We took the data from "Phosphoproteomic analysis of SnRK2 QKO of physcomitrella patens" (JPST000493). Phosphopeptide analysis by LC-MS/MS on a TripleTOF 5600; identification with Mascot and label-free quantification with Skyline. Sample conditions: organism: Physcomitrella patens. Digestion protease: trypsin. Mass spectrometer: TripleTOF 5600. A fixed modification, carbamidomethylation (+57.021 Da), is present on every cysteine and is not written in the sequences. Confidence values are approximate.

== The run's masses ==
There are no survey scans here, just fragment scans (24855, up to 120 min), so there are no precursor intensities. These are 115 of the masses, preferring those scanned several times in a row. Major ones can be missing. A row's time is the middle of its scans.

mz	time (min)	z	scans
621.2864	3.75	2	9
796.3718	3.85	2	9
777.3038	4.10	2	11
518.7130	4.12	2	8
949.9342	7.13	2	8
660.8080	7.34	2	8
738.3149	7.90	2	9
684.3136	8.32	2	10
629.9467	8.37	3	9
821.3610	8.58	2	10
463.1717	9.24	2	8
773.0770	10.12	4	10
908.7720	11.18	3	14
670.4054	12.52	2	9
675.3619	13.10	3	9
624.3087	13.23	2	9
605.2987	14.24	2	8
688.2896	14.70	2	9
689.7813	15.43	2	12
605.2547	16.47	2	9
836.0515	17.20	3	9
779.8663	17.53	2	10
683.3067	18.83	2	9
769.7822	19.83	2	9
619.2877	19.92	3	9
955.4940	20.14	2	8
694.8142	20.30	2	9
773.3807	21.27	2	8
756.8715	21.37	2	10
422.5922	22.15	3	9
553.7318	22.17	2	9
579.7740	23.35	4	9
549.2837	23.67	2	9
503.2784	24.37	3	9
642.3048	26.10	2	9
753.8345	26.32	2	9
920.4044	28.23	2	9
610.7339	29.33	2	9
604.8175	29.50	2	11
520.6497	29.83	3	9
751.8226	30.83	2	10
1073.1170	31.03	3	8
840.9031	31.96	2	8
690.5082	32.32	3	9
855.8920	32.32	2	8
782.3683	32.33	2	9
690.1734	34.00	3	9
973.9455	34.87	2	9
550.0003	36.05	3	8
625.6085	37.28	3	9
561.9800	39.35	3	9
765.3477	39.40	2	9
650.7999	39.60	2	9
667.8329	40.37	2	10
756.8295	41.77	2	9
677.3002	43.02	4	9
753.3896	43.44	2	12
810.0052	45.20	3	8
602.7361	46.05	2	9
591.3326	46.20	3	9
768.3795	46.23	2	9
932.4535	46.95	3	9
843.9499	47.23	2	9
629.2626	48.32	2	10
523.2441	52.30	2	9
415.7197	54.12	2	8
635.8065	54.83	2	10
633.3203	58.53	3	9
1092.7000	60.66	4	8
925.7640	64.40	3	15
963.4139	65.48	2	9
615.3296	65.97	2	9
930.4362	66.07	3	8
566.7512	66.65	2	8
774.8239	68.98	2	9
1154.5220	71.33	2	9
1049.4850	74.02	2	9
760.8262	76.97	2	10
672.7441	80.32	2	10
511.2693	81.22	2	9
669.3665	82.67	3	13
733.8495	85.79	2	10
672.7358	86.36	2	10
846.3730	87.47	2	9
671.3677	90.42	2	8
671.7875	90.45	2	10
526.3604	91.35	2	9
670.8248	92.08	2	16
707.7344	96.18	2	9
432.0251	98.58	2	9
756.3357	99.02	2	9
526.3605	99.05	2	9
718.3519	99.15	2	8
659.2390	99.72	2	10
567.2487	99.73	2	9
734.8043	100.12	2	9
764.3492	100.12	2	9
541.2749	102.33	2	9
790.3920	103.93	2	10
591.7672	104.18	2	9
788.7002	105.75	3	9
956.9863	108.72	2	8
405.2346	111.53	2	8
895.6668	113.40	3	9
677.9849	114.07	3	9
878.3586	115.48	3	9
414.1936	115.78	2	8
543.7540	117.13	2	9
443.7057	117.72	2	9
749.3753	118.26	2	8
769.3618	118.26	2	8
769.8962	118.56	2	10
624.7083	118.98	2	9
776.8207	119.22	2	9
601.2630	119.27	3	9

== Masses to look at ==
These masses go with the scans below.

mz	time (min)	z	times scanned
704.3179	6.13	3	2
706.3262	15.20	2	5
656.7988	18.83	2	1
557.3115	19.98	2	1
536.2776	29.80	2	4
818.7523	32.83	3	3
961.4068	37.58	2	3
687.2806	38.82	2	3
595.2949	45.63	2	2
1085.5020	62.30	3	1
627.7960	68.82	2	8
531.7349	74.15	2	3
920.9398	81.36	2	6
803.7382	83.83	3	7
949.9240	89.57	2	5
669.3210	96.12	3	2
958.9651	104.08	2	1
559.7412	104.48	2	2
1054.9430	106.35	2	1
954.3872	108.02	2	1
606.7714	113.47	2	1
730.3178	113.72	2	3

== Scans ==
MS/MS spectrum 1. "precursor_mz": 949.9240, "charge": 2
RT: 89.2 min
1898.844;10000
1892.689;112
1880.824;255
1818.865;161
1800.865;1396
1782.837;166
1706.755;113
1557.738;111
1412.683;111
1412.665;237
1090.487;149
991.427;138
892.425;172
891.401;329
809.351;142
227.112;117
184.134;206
Fragment ions:
y7: 809.35
b9: 891.40
b11: 1090.49
b16: 1706.76
y9-17: 991.43
y16-98: 1557.74
b2-17: 227.11
b14-98: 1412.67
precursor: 1898.84
What it could be:
1. SRPSGGFSDQAPRS(+79.97)PVSS (0.85)

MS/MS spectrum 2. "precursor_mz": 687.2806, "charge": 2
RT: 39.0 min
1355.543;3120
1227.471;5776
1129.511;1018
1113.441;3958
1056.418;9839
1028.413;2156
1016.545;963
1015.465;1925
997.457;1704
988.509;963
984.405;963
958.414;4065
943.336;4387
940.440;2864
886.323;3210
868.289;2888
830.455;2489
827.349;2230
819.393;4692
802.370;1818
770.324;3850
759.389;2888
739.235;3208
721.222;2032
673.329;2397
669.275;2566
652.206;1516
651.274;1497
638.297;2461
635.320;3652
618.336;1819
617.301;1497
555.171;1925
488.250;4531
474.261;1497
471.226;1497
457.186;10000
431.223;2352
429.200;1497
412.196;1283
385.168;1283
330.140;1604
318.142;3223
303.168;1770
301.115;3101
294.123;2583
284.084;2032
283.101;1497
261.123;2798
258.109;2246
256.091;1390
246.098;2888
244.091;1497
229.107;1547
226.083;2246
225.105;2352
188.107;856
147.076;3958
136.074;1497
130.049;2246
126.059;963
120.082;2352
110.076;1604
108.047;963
Fragment ions:
y1: 147.08
y2: 261.12
y3: 318.14
y4: 431.22
y5: 488.25
y6: 635.32
y8: 819.39
b5: 652.21
b6: 739.24
b7: 886.32
b8: 943.34
b9: 1056.42
b10: 1113.44
b11: 1227.47
y1-17: 130.05
y2-17: 244.09
y3-17: 301.12
y5-17: 471.23
y8-17: 802.37
b3-98: 294.12
b4-98: 457.19
b6-18: 721.22
b7-18: 868.29
b10-98: 1015.47
b11-98: 1129.51
precursor-98^2+: 638.30
imm. F: 120.08
imm. Y: 136.07
What it could be:
1. HSS(+79.97)YPSFGLGNQ (0.65)
2. HS(+79.97)SYPSFGLGNQ (0.30)
These differ only in where the modification sits.

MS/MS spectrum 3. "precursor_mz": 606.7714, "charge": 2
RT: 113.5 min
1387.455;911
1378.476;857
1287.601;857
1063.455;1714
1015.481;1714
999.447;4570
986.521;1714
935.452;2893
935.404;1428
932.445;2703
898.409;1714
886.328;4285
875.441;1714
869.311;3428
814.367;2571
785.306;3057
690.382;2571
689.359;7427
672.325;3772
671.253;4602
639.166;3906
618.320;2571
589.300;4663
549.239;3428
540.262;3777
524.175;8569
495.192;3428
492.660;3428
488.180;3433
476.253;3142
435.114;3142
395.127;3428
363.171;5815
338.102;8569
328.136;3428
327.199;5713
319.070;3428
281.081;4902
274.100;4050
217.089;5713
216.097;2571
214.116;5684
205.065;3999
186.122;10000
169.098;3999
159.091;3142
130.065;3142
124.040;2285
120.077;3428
Fragment ions:
y2: 281.08
y3: 338.10
y4: 524.18
y5: 671.25
y6: 785.31
y7: 886.33
b2: 214.12
b3: 327.20
b6: 689.36
b7: 875.44
b8: 932.45
y3-64: 274.10
y7-17: 869.31
b6-17: 672.33
a2: 186.12
int(GM(+15.99)): 205.07
int(TN): 216.10
imm. W: 159.09
What it could be:
1. NVLTNFWGM(+15.99)D (0.99)

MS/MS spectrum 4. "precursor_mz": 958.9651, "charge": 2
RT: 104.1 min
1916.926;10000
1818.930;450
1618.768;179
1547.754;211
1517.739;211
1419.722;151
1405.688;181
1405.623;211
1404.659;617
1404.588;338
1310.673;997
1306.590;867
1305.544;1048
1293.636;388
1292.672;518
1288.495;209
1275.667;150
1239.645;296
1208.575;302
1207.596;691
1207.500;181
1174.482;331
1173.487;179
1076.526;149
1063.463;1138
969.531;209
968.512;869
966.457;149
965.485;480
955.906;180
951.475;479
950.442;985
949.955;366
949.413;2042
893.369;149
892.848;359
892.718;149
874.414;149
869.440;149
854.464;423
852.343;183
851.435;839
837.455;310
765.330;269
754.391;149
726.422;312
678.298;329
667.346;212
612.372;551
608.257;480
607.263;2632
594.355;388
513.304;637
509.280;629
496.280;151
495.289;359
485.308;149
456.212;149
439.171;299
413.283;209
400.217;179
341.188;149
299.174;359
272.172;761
Fragment ions:
y2: 272.17
y3: 439.17
y5: 607.26
y6: 678.30
y7: 765.33
y9: 949.41
y10: 1063.46
y12: 1305.54
y14: 1517.74
y15: 1618.77
b3: 299.17
b4: 400.22
b5: 513.30
b6: 612.37
b7: 726.42
b8: 854.46
b9: 968.51
b12: 1239.65
b13: 1310.67
y3-98: 341.19
y5-98: 509.28
y7-98: 667.35
y8-98: 754.39
y9-98: 851.44
y10-98: 965.49
y11-18: 1173.49
y11-17: 1174.48
y12-98: 1207.60
y14-98: 1419.72
b5-18: 495.29
b5-17: 496.28
b6-18: 594.36
b8-17: 837.46
b9-17: 951.48
b13-18: 1292.67
b13-17: 1293.64
b16-98: 1547.75
a5: 485.31
precursor-18^2+: 949.96
precursor-17^2+: 950.44
precursor: 1916.93
What it could be:
1. VAQTLVNQNPSSAPAS(+79.97)PR (0.99)

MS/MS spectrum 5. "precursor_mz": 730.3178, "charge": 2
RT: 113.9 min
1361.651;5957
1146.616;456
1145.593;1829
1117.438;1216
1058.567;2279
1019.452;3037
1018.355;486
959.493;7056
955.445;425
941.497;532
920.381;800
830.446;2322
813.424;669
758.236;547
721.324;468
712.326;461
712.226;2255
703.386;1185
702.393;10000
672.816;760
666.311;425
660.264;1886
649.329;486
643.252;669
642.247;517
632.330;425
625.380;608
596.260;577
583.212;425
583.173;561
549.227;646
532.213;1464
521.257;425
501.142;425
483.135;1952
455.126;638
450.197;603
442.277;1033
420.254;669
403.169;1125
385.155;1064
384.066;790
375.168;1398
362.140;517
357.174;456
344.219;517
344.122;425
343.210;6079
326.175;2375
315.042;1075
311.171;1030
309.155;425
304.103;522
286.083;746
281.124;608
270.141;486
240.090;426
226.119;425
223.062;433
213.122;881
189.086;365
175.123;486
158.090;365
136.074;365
Fragment ions:
y3: 343.21
y4: 442.28
y6: 702.39
y7: 830.45
y8: 959.49
y9: 1058.57
y10: 1145.59
b2: 315.04
b4: 501.14
b6: 758.24
b8: 1018.36
b9: 1117.44
y1-17: 158.09
y7-17: 813.42
y8-18: 941.50
b3-18: 384.07
b4-98: 403.17
b4-18: 483.14
b5-98: 532.21
b6-98: 660.26
b8-98: 920.38
b9-98: 1019.45
precursor-18^2+: 721.32
int(QP): 226.12
int(VEQ): 357.17
imm. Y: 136.07
What it could be:
1. S(+79.97)M(+15.99)SVEQPYVPAR (0.99)

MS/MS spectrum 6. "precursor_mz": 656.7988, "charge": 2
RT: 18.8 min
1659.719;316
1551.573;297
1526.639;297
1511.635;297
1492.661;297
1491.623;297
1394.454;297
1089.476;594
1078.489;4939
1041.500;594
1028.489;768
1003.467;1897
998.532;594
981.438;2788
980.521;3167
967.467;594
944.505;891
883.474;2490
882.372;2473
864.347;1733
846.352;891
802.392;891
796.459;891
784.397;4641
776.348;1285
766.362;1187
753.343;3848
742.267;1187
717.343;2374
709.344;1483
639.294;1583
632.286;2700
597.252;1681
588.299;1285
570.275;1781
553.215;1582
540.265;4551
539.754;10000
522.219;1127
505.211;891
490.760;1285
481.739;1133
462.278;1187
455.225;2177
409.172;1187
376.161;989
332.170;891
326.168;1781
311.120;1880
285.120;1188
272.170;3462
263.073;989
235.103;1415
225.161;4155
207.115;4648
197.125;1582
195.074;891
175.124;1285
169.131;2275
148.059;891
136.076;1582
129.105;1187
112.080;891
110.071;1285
Fragment ions:
y2: 272.17
y4: 553.22
y6: 753.34
y7: 882.37
y8: 981.44
y9: 1078.49
y9^2+: 539.75
b2: 235.10
y7-98: 784.40
y7-18: 864.35
y8-98: 883.47
y9-98: 980.52
y9-98^2+: 490.76
a2: 207.12
What it could be:
1. SFPVESINS(+79.97)PR (0.95)

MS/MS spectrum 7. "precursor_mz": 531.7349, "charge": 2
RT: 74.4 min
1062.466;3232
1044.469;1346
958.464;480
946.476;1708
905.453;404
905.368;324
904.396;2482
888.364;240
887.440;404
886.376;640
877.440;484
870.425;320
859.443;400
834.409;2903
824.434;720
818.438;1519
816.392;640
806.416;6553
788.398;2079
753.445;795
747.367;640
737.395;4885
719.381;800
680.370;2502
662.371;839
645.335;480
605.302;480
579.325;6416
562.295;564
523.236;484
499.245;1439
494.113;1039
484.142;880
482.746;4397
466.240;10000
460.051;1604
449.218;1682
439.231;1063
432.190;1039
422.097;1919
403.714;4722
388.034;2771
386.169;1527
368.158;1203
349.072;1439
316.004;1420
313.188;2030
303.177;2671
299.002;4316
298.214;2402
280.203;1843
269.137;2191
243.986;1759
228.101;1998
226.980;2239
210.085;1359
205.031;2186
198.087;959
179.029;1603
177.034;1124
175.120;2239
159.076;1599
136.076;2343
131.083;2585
Fragment ions:
y1: 175.12
y2: 303.18
y3: 466.24
y4: 579.33
y5: 680.37
y6: 737.40
y7: 904.40
b2: 159.08
b5: 484.14
b8: 888.36
y3-17: 449.22
y4-17: 562.30
y5-18: 662.37
y6-18: 719.38
y7-98: 806.42
y7-18: 886.38
y7-98^2+: 403.71
y8-98: 877.44
y8-98^2+: 439.23
b3-98: 228.10
b5-98: 386.17
b6-98: 499.25
a2: 131.08
precursor-98^2+: 482.75
precursor: 1062.47
imm. Y: 136.08
What it could be:
1. SAS(+79.97)GTLYQR (0.99)

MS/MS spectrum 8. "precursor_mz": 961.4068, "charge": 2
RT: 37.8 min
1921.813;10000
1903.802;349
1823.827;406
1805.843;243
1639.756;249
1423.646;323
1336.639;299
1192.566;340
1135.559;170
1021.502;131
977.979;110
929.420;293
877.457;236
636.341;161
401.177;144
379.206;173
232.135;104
Fragment ions:
y3: 379.21
y6: 636.34
y9: 877.46
y11: 1021.50
y13: 1135.56
y14: 1192.57
y16: 1336.64
y17: 1423.65
y19-98: 1639.76
b4-98: 401.18
What it could be:
1. PSS(+79.97)FSGSGGGGSGPSGSLFGR (0.55)
2. PS(+79.97)SFSGSGGGGSGPSGSLFGR (0.30)
These differ only in where the modification sits.

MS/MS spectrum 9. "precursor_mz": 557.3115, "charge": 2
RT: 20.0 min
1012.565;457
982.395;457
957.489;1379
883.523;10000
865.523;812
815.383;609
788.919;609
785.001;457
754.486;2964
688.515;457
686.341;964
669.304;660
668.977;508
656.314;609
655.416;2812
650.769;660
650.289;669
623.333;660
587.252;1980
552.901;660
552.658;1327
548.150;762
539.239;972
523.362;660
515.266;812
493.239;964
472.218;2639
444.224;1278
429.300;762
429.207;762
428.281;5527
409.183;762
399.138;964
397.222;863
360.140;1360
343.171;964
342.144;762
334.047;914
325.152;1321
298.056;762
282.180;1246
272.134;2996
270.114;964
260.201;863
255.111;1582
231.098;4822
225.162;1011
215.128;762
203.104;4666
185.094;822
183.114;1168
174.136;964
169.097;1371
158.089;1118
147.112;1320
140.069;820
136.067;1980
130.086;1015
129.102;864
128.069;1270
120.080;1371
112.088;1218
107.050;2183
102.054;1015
Fragment ions:
y1: 147.11
y2: 260.20
y4: 428.28
y6: 655.42
y7: 754.49
y8: 883.52
y9: 1012.57
b2: 231.10
b3: 360.14
b6: 686.34
y1-18: 129.10
y1-17: 130.09
y8-18: 865.52
b6-17: 669.30
a2: 203.10
int(PA): 169.10
int(LPA): 282.18
imm. E: 102.05
What it could be:
1. TEEVNLPAIK (0.99)

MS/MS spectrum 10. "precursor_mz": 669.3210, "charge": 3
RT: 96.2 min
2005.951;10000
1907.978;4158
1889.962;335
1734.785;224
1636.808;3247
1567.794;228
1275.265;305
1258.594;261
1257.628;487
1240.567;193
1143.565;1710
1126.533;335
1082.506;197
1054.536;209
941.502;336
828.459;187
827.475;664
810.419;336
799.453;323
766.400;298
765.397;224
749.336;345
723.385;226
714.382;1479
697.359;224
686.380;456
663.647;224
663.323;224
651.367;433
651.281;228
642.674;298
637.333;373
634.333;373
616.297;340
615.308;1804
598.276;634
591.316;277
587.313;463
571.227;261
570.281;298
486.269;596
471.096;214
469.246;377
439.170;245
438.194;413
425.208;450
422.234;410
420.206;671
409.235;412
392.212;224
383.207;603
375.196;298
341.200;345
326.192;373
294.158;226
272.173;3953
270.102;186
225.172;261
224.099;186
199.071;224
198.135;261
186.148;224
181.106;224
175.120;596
Fragment ions:
y1: 175.12
y2: 272.17
y3: 439.17
y6: 749.34
b4: 486.27
b5: 615.31
b6: 714.38
b7: 827.48
b8: 941.50
b10: 1143.57
b11: 1257.63
b14: 1567.79
b15: 1734.79
y3-98: 341.20
y6-98: 651.37
y6-98^2+: 326.19
y7-98^2+: 383.21
b4-17: 469.25
b5-17: 598.28
b6-17: 697.36
b10-17: 1126.53
b11-17: 1240.57
b15-98: 1636.81
a5: 587.31
precursor-18^3+: 663.32
precursor-17^3+: 663.65
precursor: 2005.95
What it could be:
1. RLSEEVINSDNPGRS(+79.97)PR (0.99)

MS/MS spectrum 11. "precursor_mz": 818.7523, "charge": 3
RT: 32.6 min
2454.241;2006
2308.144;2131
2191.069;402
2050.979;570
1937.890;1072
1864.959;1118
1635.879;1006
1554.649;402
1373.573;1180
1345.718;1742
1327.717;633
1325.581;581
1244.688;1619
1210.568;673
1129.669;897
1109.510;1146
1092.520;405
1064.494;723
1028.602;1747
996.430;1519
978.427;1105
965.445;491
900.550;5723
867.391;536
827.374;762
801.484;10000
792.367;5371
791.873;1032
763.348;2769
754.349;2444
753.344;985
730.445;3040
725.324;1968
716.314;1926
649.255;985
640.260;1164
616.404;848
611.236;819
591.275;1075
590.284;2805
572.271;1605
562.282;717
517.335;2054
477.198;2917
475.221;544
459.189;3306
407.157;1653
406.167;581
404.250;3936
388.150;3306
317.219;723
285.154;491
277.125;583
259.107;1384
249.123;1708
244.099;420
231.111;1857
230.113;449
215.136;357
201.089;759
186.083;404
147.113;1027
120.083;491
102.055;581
Fragment ions:
y1: 147.11
y3: 317.22
y4: 404.25
y5: 517.34
y6: 616.40
y7: 730.45
y8: 801.48
y9: 900.55
y10: 1028.60
y11: 1129.67
y12: 1244.69
y13: 1345.72
y17: 1864.96
b3: 406.17
b4: 477.20
b5: 590.28
b6: 753.34
b7: 867.39
b8: 996.43
b9: 1109.51
b10: 1210.57
b11: 1325.58
b17: 1937.89
b18: 2050.98
b21: 2308.14
y13-18: 1327.72
b2-18: 259.11
b3-18: 388.15
b4-18: 459.19
b5-18: 572.27
b8-18: 978.43
b20-18: 2191.07
a1: 102.06
a2: 249.12
precursor: 2454.24
int(EA): 201.09
int(TQ): 230.11
int(VAN): 285.15
int(YNE): 407.16
imm. F: 120.08
What it could be:
1. EFEAIYNELTDTQVANVISAVK (0.99)

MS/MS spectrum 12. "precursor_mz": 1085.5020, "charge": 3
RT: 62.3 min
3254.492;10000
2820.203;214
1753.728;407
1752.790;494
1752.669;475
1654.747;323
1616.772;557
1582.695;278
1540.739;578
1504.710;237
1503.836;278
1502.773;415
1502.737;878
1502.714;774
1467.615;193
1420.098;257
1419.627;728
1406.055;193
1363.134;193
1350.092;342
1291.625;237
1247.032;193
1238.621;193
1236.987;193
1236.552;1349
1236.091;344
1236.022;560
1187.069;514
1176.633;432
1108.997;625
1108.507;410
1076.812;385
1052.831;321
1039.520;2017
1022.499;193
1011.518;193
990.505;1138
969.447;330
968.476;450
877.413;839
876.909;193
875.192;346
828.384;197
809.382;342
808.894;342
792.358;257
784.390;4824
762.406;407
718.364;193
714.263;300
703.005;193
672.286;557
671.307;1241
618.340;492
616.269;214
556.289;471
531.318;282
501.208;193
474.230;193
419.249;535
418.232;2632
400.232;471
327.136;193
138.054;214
Fragment ions:
y4: 418.23
y5: 531.32
y6: 618.34
y8: 762.41
y9: 877.41
y10: 990.51
y12: 1176.63
y13: 1291.63
y15: 1502.74
y16: 1616.77
y16^2+: 808.89
y21^2+: 1108.51
y26^2+: 1350.09
b5: 556.29
b6: 671.31
b7: 784.39
b9: 968.48
b10: 1039.52
b16: 1752.79
b23^2+: 1247.03
y24-98^2+: 1187.07
b10-17: 1022.50
b15-98: 1540.74
b27-17: 2820.20
a10: 1011.52
precursor-98^3+: 1052.83
precursor: 3254.49
What it could be:
1. RGNEVDIPSAPTAS(+79.97)YNPNDSVLDGSSLPSSK (0.50)
2. RGNEVDIPSAPT(+79.97)ASYNPNDSVLDGSSLPSSK (0.45)
These differ only in where the modification sits.

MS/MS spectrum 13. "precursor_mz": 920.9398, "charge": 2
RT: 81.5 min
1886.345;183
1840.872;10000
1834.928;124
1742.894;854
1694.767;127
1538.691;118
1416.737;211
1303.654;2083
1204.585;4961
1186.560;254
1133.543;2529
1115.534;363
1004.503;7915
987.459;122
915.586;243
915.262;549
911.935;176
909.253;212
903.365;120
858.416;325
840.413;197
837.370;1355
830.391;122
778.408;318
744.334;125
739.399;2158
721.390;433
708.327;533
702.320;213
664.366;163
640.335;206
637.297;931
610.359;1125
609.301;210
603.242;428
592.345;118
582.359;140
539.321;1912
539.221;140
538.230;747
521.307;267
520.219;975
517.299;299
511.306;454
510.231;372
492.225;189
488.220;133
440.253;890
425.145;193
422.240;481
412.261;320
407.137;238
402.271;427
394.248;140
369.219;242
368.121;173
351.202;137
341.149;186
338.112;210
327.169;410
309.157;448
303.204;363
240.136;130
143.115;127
Fragment ions:
y3: 303.20
y4: 402.27
y5: 517.30
y6: 664.37
y7: 778.41
y9: 1004.50
y10: 1133.54
y11: 1204.59
y12: 1303.65
y13: 1416.74
b3: 338.11
b4: 425.15
b5: 538.23
b6: 637.30
b7: 708.33
b8: 837.37
b14: 1538.69
b16: 1694.77
y10-18: 1115.53
y11-18: 1186.56
b3-98: 240.14
b4-98: 327.17
b4-18: 407.14
b5-98: 440.25
b5-18: 520.22
b6-98: 539.32
b7-98: 610.36
b8-98: 739.40
a2: 143.12
a5: 510.23
a6: 609.30
precursor-18^2+: 911.94
precursor: 1840.87
int(S(+79.97)SL): 368.12
int(PENFD): 603.24
What it could be:
1. AVS(+79.97)SLVAEPENFDVGVK (0.98)

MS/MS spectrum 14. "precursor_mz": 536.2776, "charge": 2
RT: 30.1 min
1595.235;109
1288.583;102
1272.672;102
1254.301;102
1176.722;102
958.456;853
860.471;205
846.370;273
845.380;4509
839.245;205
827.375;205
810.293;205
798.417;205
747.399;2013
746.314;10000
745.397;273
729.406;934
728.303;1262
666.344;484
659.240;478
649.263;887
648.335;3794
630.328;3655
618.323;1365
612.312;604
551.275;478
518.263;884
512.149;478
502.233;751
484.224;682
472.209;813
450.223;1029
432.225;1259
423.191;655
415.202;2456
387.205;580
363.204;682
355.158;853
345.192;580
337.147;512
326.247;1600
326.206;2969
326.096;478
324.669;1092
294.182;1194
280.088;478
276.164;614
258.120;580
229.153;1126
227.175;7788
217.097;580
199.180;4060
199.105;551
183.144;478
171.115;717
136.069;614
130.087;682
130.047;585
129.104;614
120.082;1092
Fragment ions:
y2: 294.18
y5: 649.26
y6: 746.31
y7: 845.38
y7^2+: 423.19
y8: 958.46
b2: 227.18
b3: 326.25
y1-17: 130.09
y3-98: 363.20
y5-98: 551.28
y6-98: 648.34
y6-18: 728.30
y6-98^2+: 324.67
y7-98: 747.40
y7-18: 827.38
y8-98: 860.47
a2: 199.18
imm. F: 120.08
What it could be:
1. ILVPTSS(+79.97)FK (0.85)
2. ILVPTS(+79.97)SFK (0.10)
These differ only in where the modification sits.

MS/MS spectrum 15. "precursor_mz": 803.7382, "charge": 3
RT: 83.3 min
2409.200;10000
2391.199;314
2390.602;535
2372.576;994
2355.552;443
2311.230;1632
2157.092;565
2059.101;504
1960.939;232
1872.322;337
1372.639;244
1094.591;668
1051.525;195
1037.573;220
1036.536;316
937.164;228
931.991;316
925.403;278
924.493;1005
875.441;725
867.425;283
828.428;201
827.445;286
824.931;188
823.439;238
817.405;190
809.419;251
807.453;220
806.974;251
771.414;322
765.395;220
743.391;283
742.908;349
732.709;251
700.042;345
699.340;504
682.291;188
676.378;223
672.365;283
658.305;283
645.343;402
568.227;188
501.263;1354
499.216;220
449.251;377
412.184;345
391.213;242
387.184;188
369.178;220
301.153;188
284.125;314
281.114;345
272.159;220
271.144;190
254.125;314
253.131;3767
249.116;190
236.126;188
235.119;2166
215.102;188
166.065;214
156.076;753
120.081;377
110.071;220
Fragment ions:
y1: 156.08
y2: 253.13
y4: 449.25
y6: 676.38
y7: 823.44
y8: 924.49
y9: 1037.57
y10: 1094.59
y14^2+: 742.91
b2: 215.10
b8: 925.40
b12^2+: 658.31
b13: 1372.64
b16^2+: 867.43
b18: 1960.94
b20: 2157.09
y2-18: 235.12
b3-98: 284.13
b4-98: 412.18
b5-98: 499.22
b7-98: 699.34
b17-98^2+: 875.44
b18-98^2+: 931.99
b20-98: 2059.10
precursor: 2409.20
int(GIT): 272.16
imm. H: 110.07
imm. F: 120.08
What it could be:
1. VDS(+79.97)QSSLKPVGHGITFNLPVPH (0.70)
2. VDSQS(+79.97)SLKPVGHGITFNLPVPH (0.15)
3. VDSQSS(+79.97)LKPVGHGITFNLPVPH (0.15)
These differ only in where the modification sits.

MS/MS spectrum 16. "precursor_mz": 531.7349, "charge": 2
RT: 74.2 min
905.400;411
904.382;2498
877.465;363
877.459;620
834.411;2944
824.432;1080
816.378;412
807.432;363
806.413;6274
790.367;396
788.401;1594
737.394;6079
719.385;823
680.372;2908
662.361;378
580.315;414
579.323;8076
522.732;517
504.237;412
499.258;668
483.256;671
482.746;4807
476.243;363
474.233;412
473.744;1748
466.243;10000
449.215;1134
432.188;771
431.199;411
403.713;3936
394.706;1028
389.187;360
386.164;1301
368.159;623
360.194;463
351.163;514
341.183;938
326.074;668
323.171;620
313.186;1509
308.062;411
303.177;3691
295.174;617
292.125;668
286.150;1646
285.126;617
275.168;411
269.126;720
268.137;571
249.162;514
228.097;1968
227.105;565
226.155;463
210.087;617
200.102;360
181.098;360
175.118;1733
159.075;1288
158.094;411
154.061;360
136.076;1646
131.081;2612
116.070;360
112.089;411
The same precursor as scan 7 and at about the same time. Shared peaks include that scan's b2, y1, y2, y3, y4, y5, y6 and y7.
Fragment ions:
y1: 175.12
y2: 303.18
y3: 466.24
y4: 579.32
y5: 680.37
y6: 737.39
y7: 904.38
b2: 159.08
b3: 326.07
y1-17: 158.09
y2-17: 286.15
y3-17: 449.22
y5-18: 662.36
y6-18: 719.39
y6-18^2+: 360.19
y7-98: 806.41
y7-98^2+: 403.71
y8-98: 877.46
b3-98: 228.10
b3-18: 308.06
b5-98: 386.16
b8-98: 790.37
a2: 131.08
precursor-98^2+: 482.75
precursor-18^2+: 522.73
imm. Y: 136.08
What it could be:
1. SAS(+79.97)GTLYQR (0.99)

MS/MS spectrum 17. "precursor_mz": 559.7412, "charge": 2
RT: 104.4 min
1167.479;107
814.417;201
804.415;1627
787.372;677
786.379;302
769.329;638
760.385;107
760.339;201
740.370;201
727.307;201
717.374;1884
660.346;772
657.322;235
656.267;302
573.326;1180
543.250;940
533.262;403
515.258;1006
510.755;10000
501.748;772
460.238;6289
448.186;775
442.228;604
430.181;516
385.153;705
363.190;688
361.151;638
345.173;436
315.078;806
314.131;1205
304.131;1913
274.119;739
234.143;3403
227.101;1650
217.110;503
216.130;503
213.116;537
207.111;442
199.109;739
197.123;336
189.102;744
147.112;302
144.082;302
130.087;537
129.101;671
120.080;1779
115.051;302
Fragment ions:
y1: 147.11
y2: 234.14
y3: 363.19
y4: 460.24
y5: 573.33
y6: 660.35
y7: 717.37
y8: 804.42
b2: 315.08
y1-18: 129.10
y1-17: 130.09
y3-18: 345.17
y4-18: 442.23
b3-98: 304.13
b4-98: 361.15
b5-98: 448.19
b8-98: 787.37
precursor-98^2+: 510.76
int(PE): 227.10
int(PES): 314.13
imm. F: 120.08
What it could be:
1. S(+79.97)FSGSIPESK (0.99)

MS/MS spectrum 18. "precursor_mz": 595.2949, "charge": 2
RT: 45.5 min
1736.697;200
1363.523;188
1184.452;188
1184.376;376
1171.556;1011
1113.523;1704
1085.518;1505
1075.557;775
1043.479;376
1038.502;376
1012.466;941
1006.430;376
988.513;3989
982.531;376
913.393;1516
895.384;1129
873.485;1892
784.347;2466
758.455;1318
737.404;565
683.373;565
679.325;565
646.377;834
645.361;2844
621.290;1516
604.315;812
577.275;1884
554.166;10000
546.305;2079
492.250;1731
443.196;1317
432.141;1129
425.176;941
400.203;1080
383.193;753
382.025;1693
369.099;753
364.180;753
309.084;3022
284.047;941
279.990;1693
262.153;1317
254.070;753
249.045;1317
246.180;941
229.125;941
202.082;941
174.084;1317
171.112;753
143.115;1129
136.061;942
Fragment ions:
y2: 246.18
y4: 546.31
y6: 758.46
y7: 873.49
y8: 988.51
y9: 1075.56
b2: 202.08
b4: 432.14
b9: 1043.48
a2: 174.08
What it could be:
1. NSDDIVNWVK (0.99)

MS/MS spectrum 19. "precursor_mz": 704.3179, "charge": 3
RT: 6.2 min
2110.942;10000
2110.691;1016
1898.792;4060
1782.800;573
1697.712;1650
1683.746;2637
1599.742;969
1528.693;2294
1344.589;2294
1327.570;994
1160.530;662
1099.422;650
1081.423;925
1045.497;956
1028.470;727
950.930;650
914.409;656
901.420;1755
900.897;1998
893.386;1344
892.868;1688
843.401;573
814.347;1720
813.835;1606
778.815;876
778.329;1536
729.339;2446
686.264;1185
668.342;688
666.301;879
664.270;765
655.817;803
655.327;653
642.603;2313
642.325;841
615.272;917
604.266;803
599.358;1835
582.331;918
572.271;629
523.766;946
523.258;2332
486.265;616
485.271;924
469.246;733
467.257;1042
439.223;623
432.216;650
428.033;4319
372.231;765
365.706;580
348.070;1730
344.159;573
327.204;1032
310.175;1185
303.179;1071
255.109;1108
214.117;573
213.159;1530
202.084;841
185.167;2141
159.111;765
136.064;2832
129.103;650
Fragment ions:
y3: 303.18
y4: 432.22
y7^2+: 365.71
y10: 1045.50
y10^2+: 523.26
y11: 1160.53
y12^2+: 664.27
y14^2+: 778.33
y15^2+: 813.84
y16: 1697.71
y17^2+: 892.87
y18: 1898.79
b2: 213.16
b3: 327.20
b5: 485.27
y6-17: 642.33
y10-17: 1028.47
y12-98^2+: 615.27
y13-98: 1344.59
y14-98^2+: 729.34
y15-98: 1528.69
y16-98: 1599.74
y18-98^2+: 900.90
b3-17: 310.18
b5-18: 467.26
a2: 185.17
precursor: 2110.94
int(NS): 202.08
int(VN): 214.12
int(NSAA): 344.16
What it could be:
1. LVNSAALDS(+79.97)DGEEAAREGAR (0.99)

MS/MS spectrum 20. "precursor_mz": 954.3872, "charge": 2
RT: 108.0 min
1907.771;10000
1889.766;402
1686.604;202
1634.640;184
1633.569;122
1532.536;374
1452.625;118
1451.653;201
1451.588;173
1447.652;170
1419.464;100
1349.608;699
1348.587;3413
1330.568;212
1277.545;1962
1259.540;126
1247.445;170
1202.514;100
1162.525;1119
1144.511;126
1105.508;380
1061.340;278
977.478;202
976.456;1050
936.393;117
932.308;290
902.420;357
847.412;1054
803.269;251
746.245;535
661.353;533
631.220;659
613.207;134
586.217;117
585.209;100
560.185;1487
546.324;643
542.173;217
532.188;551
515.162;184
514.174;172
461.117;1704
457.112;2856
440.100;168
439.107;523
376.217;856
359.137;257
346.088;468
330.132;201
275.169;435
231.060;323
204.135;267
Fragment ions:
y2: 204.14
y3: 275.17
y4: 376.22
y6: 546.32
y7: 661.35
y9: 847.41
y10: 976.46
y11: 1105.51
y12: 1162.53
y13: 1277.55
y14: 1348.59
y15: 1447.65
b2: 231.06
b3: 346.09
b4: 461.12
b5: 560.19
b6: 631.22
b7: 746.25
b8: 803.27
b9: 932.31
b10: 1061.34
b14: 1419.46
b15: 1532.54
b16: 1633.57
y12-18: 1144.51
y13-18: 1259.54
y14-18: 1330.57
b5-18: 542.17
b6-18: 613.21
b17-18: 1686.60
a5: 532.19
precursor: 1907.77
What it could be:
1. DDDDVADGEEGEDGLTAGK (0.99)

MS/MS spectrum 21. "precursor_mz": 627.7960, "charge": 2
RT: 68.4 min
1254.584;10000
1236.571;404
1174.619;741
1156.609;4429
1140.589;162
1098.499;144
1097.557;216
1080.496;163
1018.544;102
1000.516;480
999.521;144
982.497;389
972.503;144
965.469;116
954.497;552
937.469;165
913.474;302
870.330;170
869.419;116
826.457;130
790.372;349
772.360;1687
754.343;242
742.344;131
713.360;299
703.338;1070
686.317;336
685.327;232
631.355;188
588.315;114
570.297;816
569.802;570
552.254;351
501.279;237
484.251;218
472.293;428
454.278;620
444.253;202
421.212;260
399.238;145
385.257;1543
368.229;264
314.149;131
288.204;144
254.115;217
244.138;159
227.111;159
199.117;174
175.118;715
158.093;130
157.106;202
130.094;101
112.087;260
Fragment ions:
y1: 175.12
y2: 288.20
y3: 385.26
y4: 552.25
y10: 1098.50
b2: 244.14
b4: 444.25
b5: 501.28
b6: 588.32
b7: 703.34
b8: 870.33
y1-17: 158.09
y3-17: 368.23
y4-98: 454.28
y7-98: 713.36
y8-98: 826.46
y9-98: 913.47
y10-98: 1000.52
b2-17: 227.11
b3-17: 314.15
b5-17: 484.25
b6-18: 570.30
b7-18: 685.33
b7-17: 686.32
b8-98: 772.36
b9-98: 869.42
b10-98: 982.50
precursor: 1254.58
imm. R-17: 112.09
What it could be:
1. RSSLGSDS(+79.97)PLR (0.99)

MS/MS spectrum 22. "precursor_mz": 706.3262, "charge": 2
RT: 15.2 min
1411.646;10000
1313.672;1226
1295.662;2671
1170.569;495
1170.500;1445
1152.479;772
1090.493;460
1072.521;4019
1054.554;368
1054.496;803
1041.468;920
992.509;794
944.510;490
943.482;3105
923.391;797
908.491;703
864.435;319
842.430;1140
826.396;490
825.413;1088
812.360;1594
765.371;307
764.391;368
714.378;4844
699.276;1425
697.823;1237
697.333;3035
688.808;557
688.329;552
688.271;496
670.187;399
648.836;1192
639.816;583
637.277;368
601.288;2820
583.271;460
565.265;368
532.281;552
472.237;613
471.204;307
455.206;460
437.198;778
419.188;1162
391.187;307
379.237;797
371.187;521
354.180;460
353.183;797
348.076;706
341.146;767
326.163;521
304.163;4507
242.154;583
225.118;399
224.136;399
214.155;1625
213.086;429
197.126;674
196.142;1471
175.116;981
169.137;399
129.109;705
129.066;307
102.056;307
Fragment ions:
y1: 175.12
y2: 304.16
y3: 419.19
y4: 532.28
y5: 699.28
y6: 812.36
y8: 1041.47
y9: 1170.50
b2: 242.15
b3: 371.19
b4: 472.24
y5-98: 601.29
y6-98: 714.38
y7-98: 842.43
y7-17: 923.39
y8-98: 943.48
y9-98: 1072.52
y9-18: 1152.48
b2-18: 224.14
b3-18: 353.18
b4-17: 455.21
b5-17: 583.27
b9-18: 1090.49
a2: 214.16
precursor-18^2+: 697.33
precursor-17^2+: 697.82
precursor: 1411.65
imm. E: 102.06
What it could be:
1. QIETQLS(+79.97)LDER (0.99)

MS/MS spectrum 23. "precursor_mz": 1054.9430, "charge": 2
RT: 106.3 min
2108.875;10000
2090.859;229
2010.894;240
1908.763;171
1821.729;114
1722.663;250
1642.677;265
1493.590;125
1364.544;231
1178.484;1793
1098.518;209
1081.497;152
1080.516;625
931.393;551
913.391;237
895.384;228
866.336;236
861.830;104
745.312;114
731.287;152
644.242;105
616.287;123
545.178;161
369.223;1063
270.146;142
Fragment ions:
y3: 369.22
y7: 866.34
y10: 1178.48
y12: 1364.54
y13: 1493.59
y16: 1722.66
y16^2+: 861.83
y17: 1821.73
y18: 1908.76
b7: 616.29
b10: 931.39
y10-98: 1080.52
b3-18: 270.15
b10-18: 913.39
b17-98: 1642.68
precursor: 2108.88
What it could be:
1. SLSVGGDEGEPSQSDQS(+79.97)PPR (0.75)
2. SLSVGGDEGEPSQS(+79.97)DQSPPR (0.10)
These differ only in where the modification sits.

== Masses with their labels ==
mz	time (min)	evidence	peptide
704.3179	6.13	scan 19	LVNSAALDS(+79.97)DGEEAAREGAR
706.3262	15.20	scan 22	QIETQLS(+79.97)LDER
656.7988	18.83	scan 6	SFPVESINS(+79.97)PR
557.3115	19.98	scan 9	TEEVNLPAIK
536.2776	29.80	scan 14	ILVPTSS(+79.97)FK (site uncertain)
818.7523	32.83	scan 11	EFEAIYNELTDTQVANVISAVK
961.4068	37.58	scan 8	PSS(+79.97)FSGSGGGGSGPSGSLFGR (site uncertain)
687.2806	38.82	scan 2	HSS(+79.97)YPSFGLGNQ (site uncertain)
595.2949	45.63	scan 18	NSDDIVNWVK
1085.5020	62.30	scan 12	RGNEVDIPSAPTAS(+79.97)YNPNDSVLDGSSLPSSK (site uncertain)
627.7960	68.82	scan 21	RSSLGSDS(+79.97)PLR
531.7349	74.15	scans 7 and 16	SAS(+79.97)GTLYQR
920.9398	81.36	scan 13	AVS(+79.97)SLVAEPENFDVGVK
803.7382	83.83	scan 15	VDS(+79.97)QSSLKPVGHGITFNLPVPH (site uncertain)
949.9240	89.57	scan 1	SRPSGGFSDQAPRS(+79.97)PVSS
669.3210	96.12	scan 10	RLSEEVINSDNPGRS(+79.97)PR
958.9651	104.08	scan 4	VAQTLVNQNPSSAPAS(+79.97)PR
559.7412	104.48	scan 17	S(+79.97)FSGSIPESK
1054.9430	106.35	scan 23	SLSVGGDEGEPSQSDQS(+79.97)PPR (site uncertain)
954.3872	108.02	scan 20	DDDDVADGEEGEDGLTAGK
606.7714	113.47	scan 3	NVLTNFWGM(+15.99)D
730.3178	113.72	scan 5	S(+79.97)M(+15.99)SVEQPYVPAR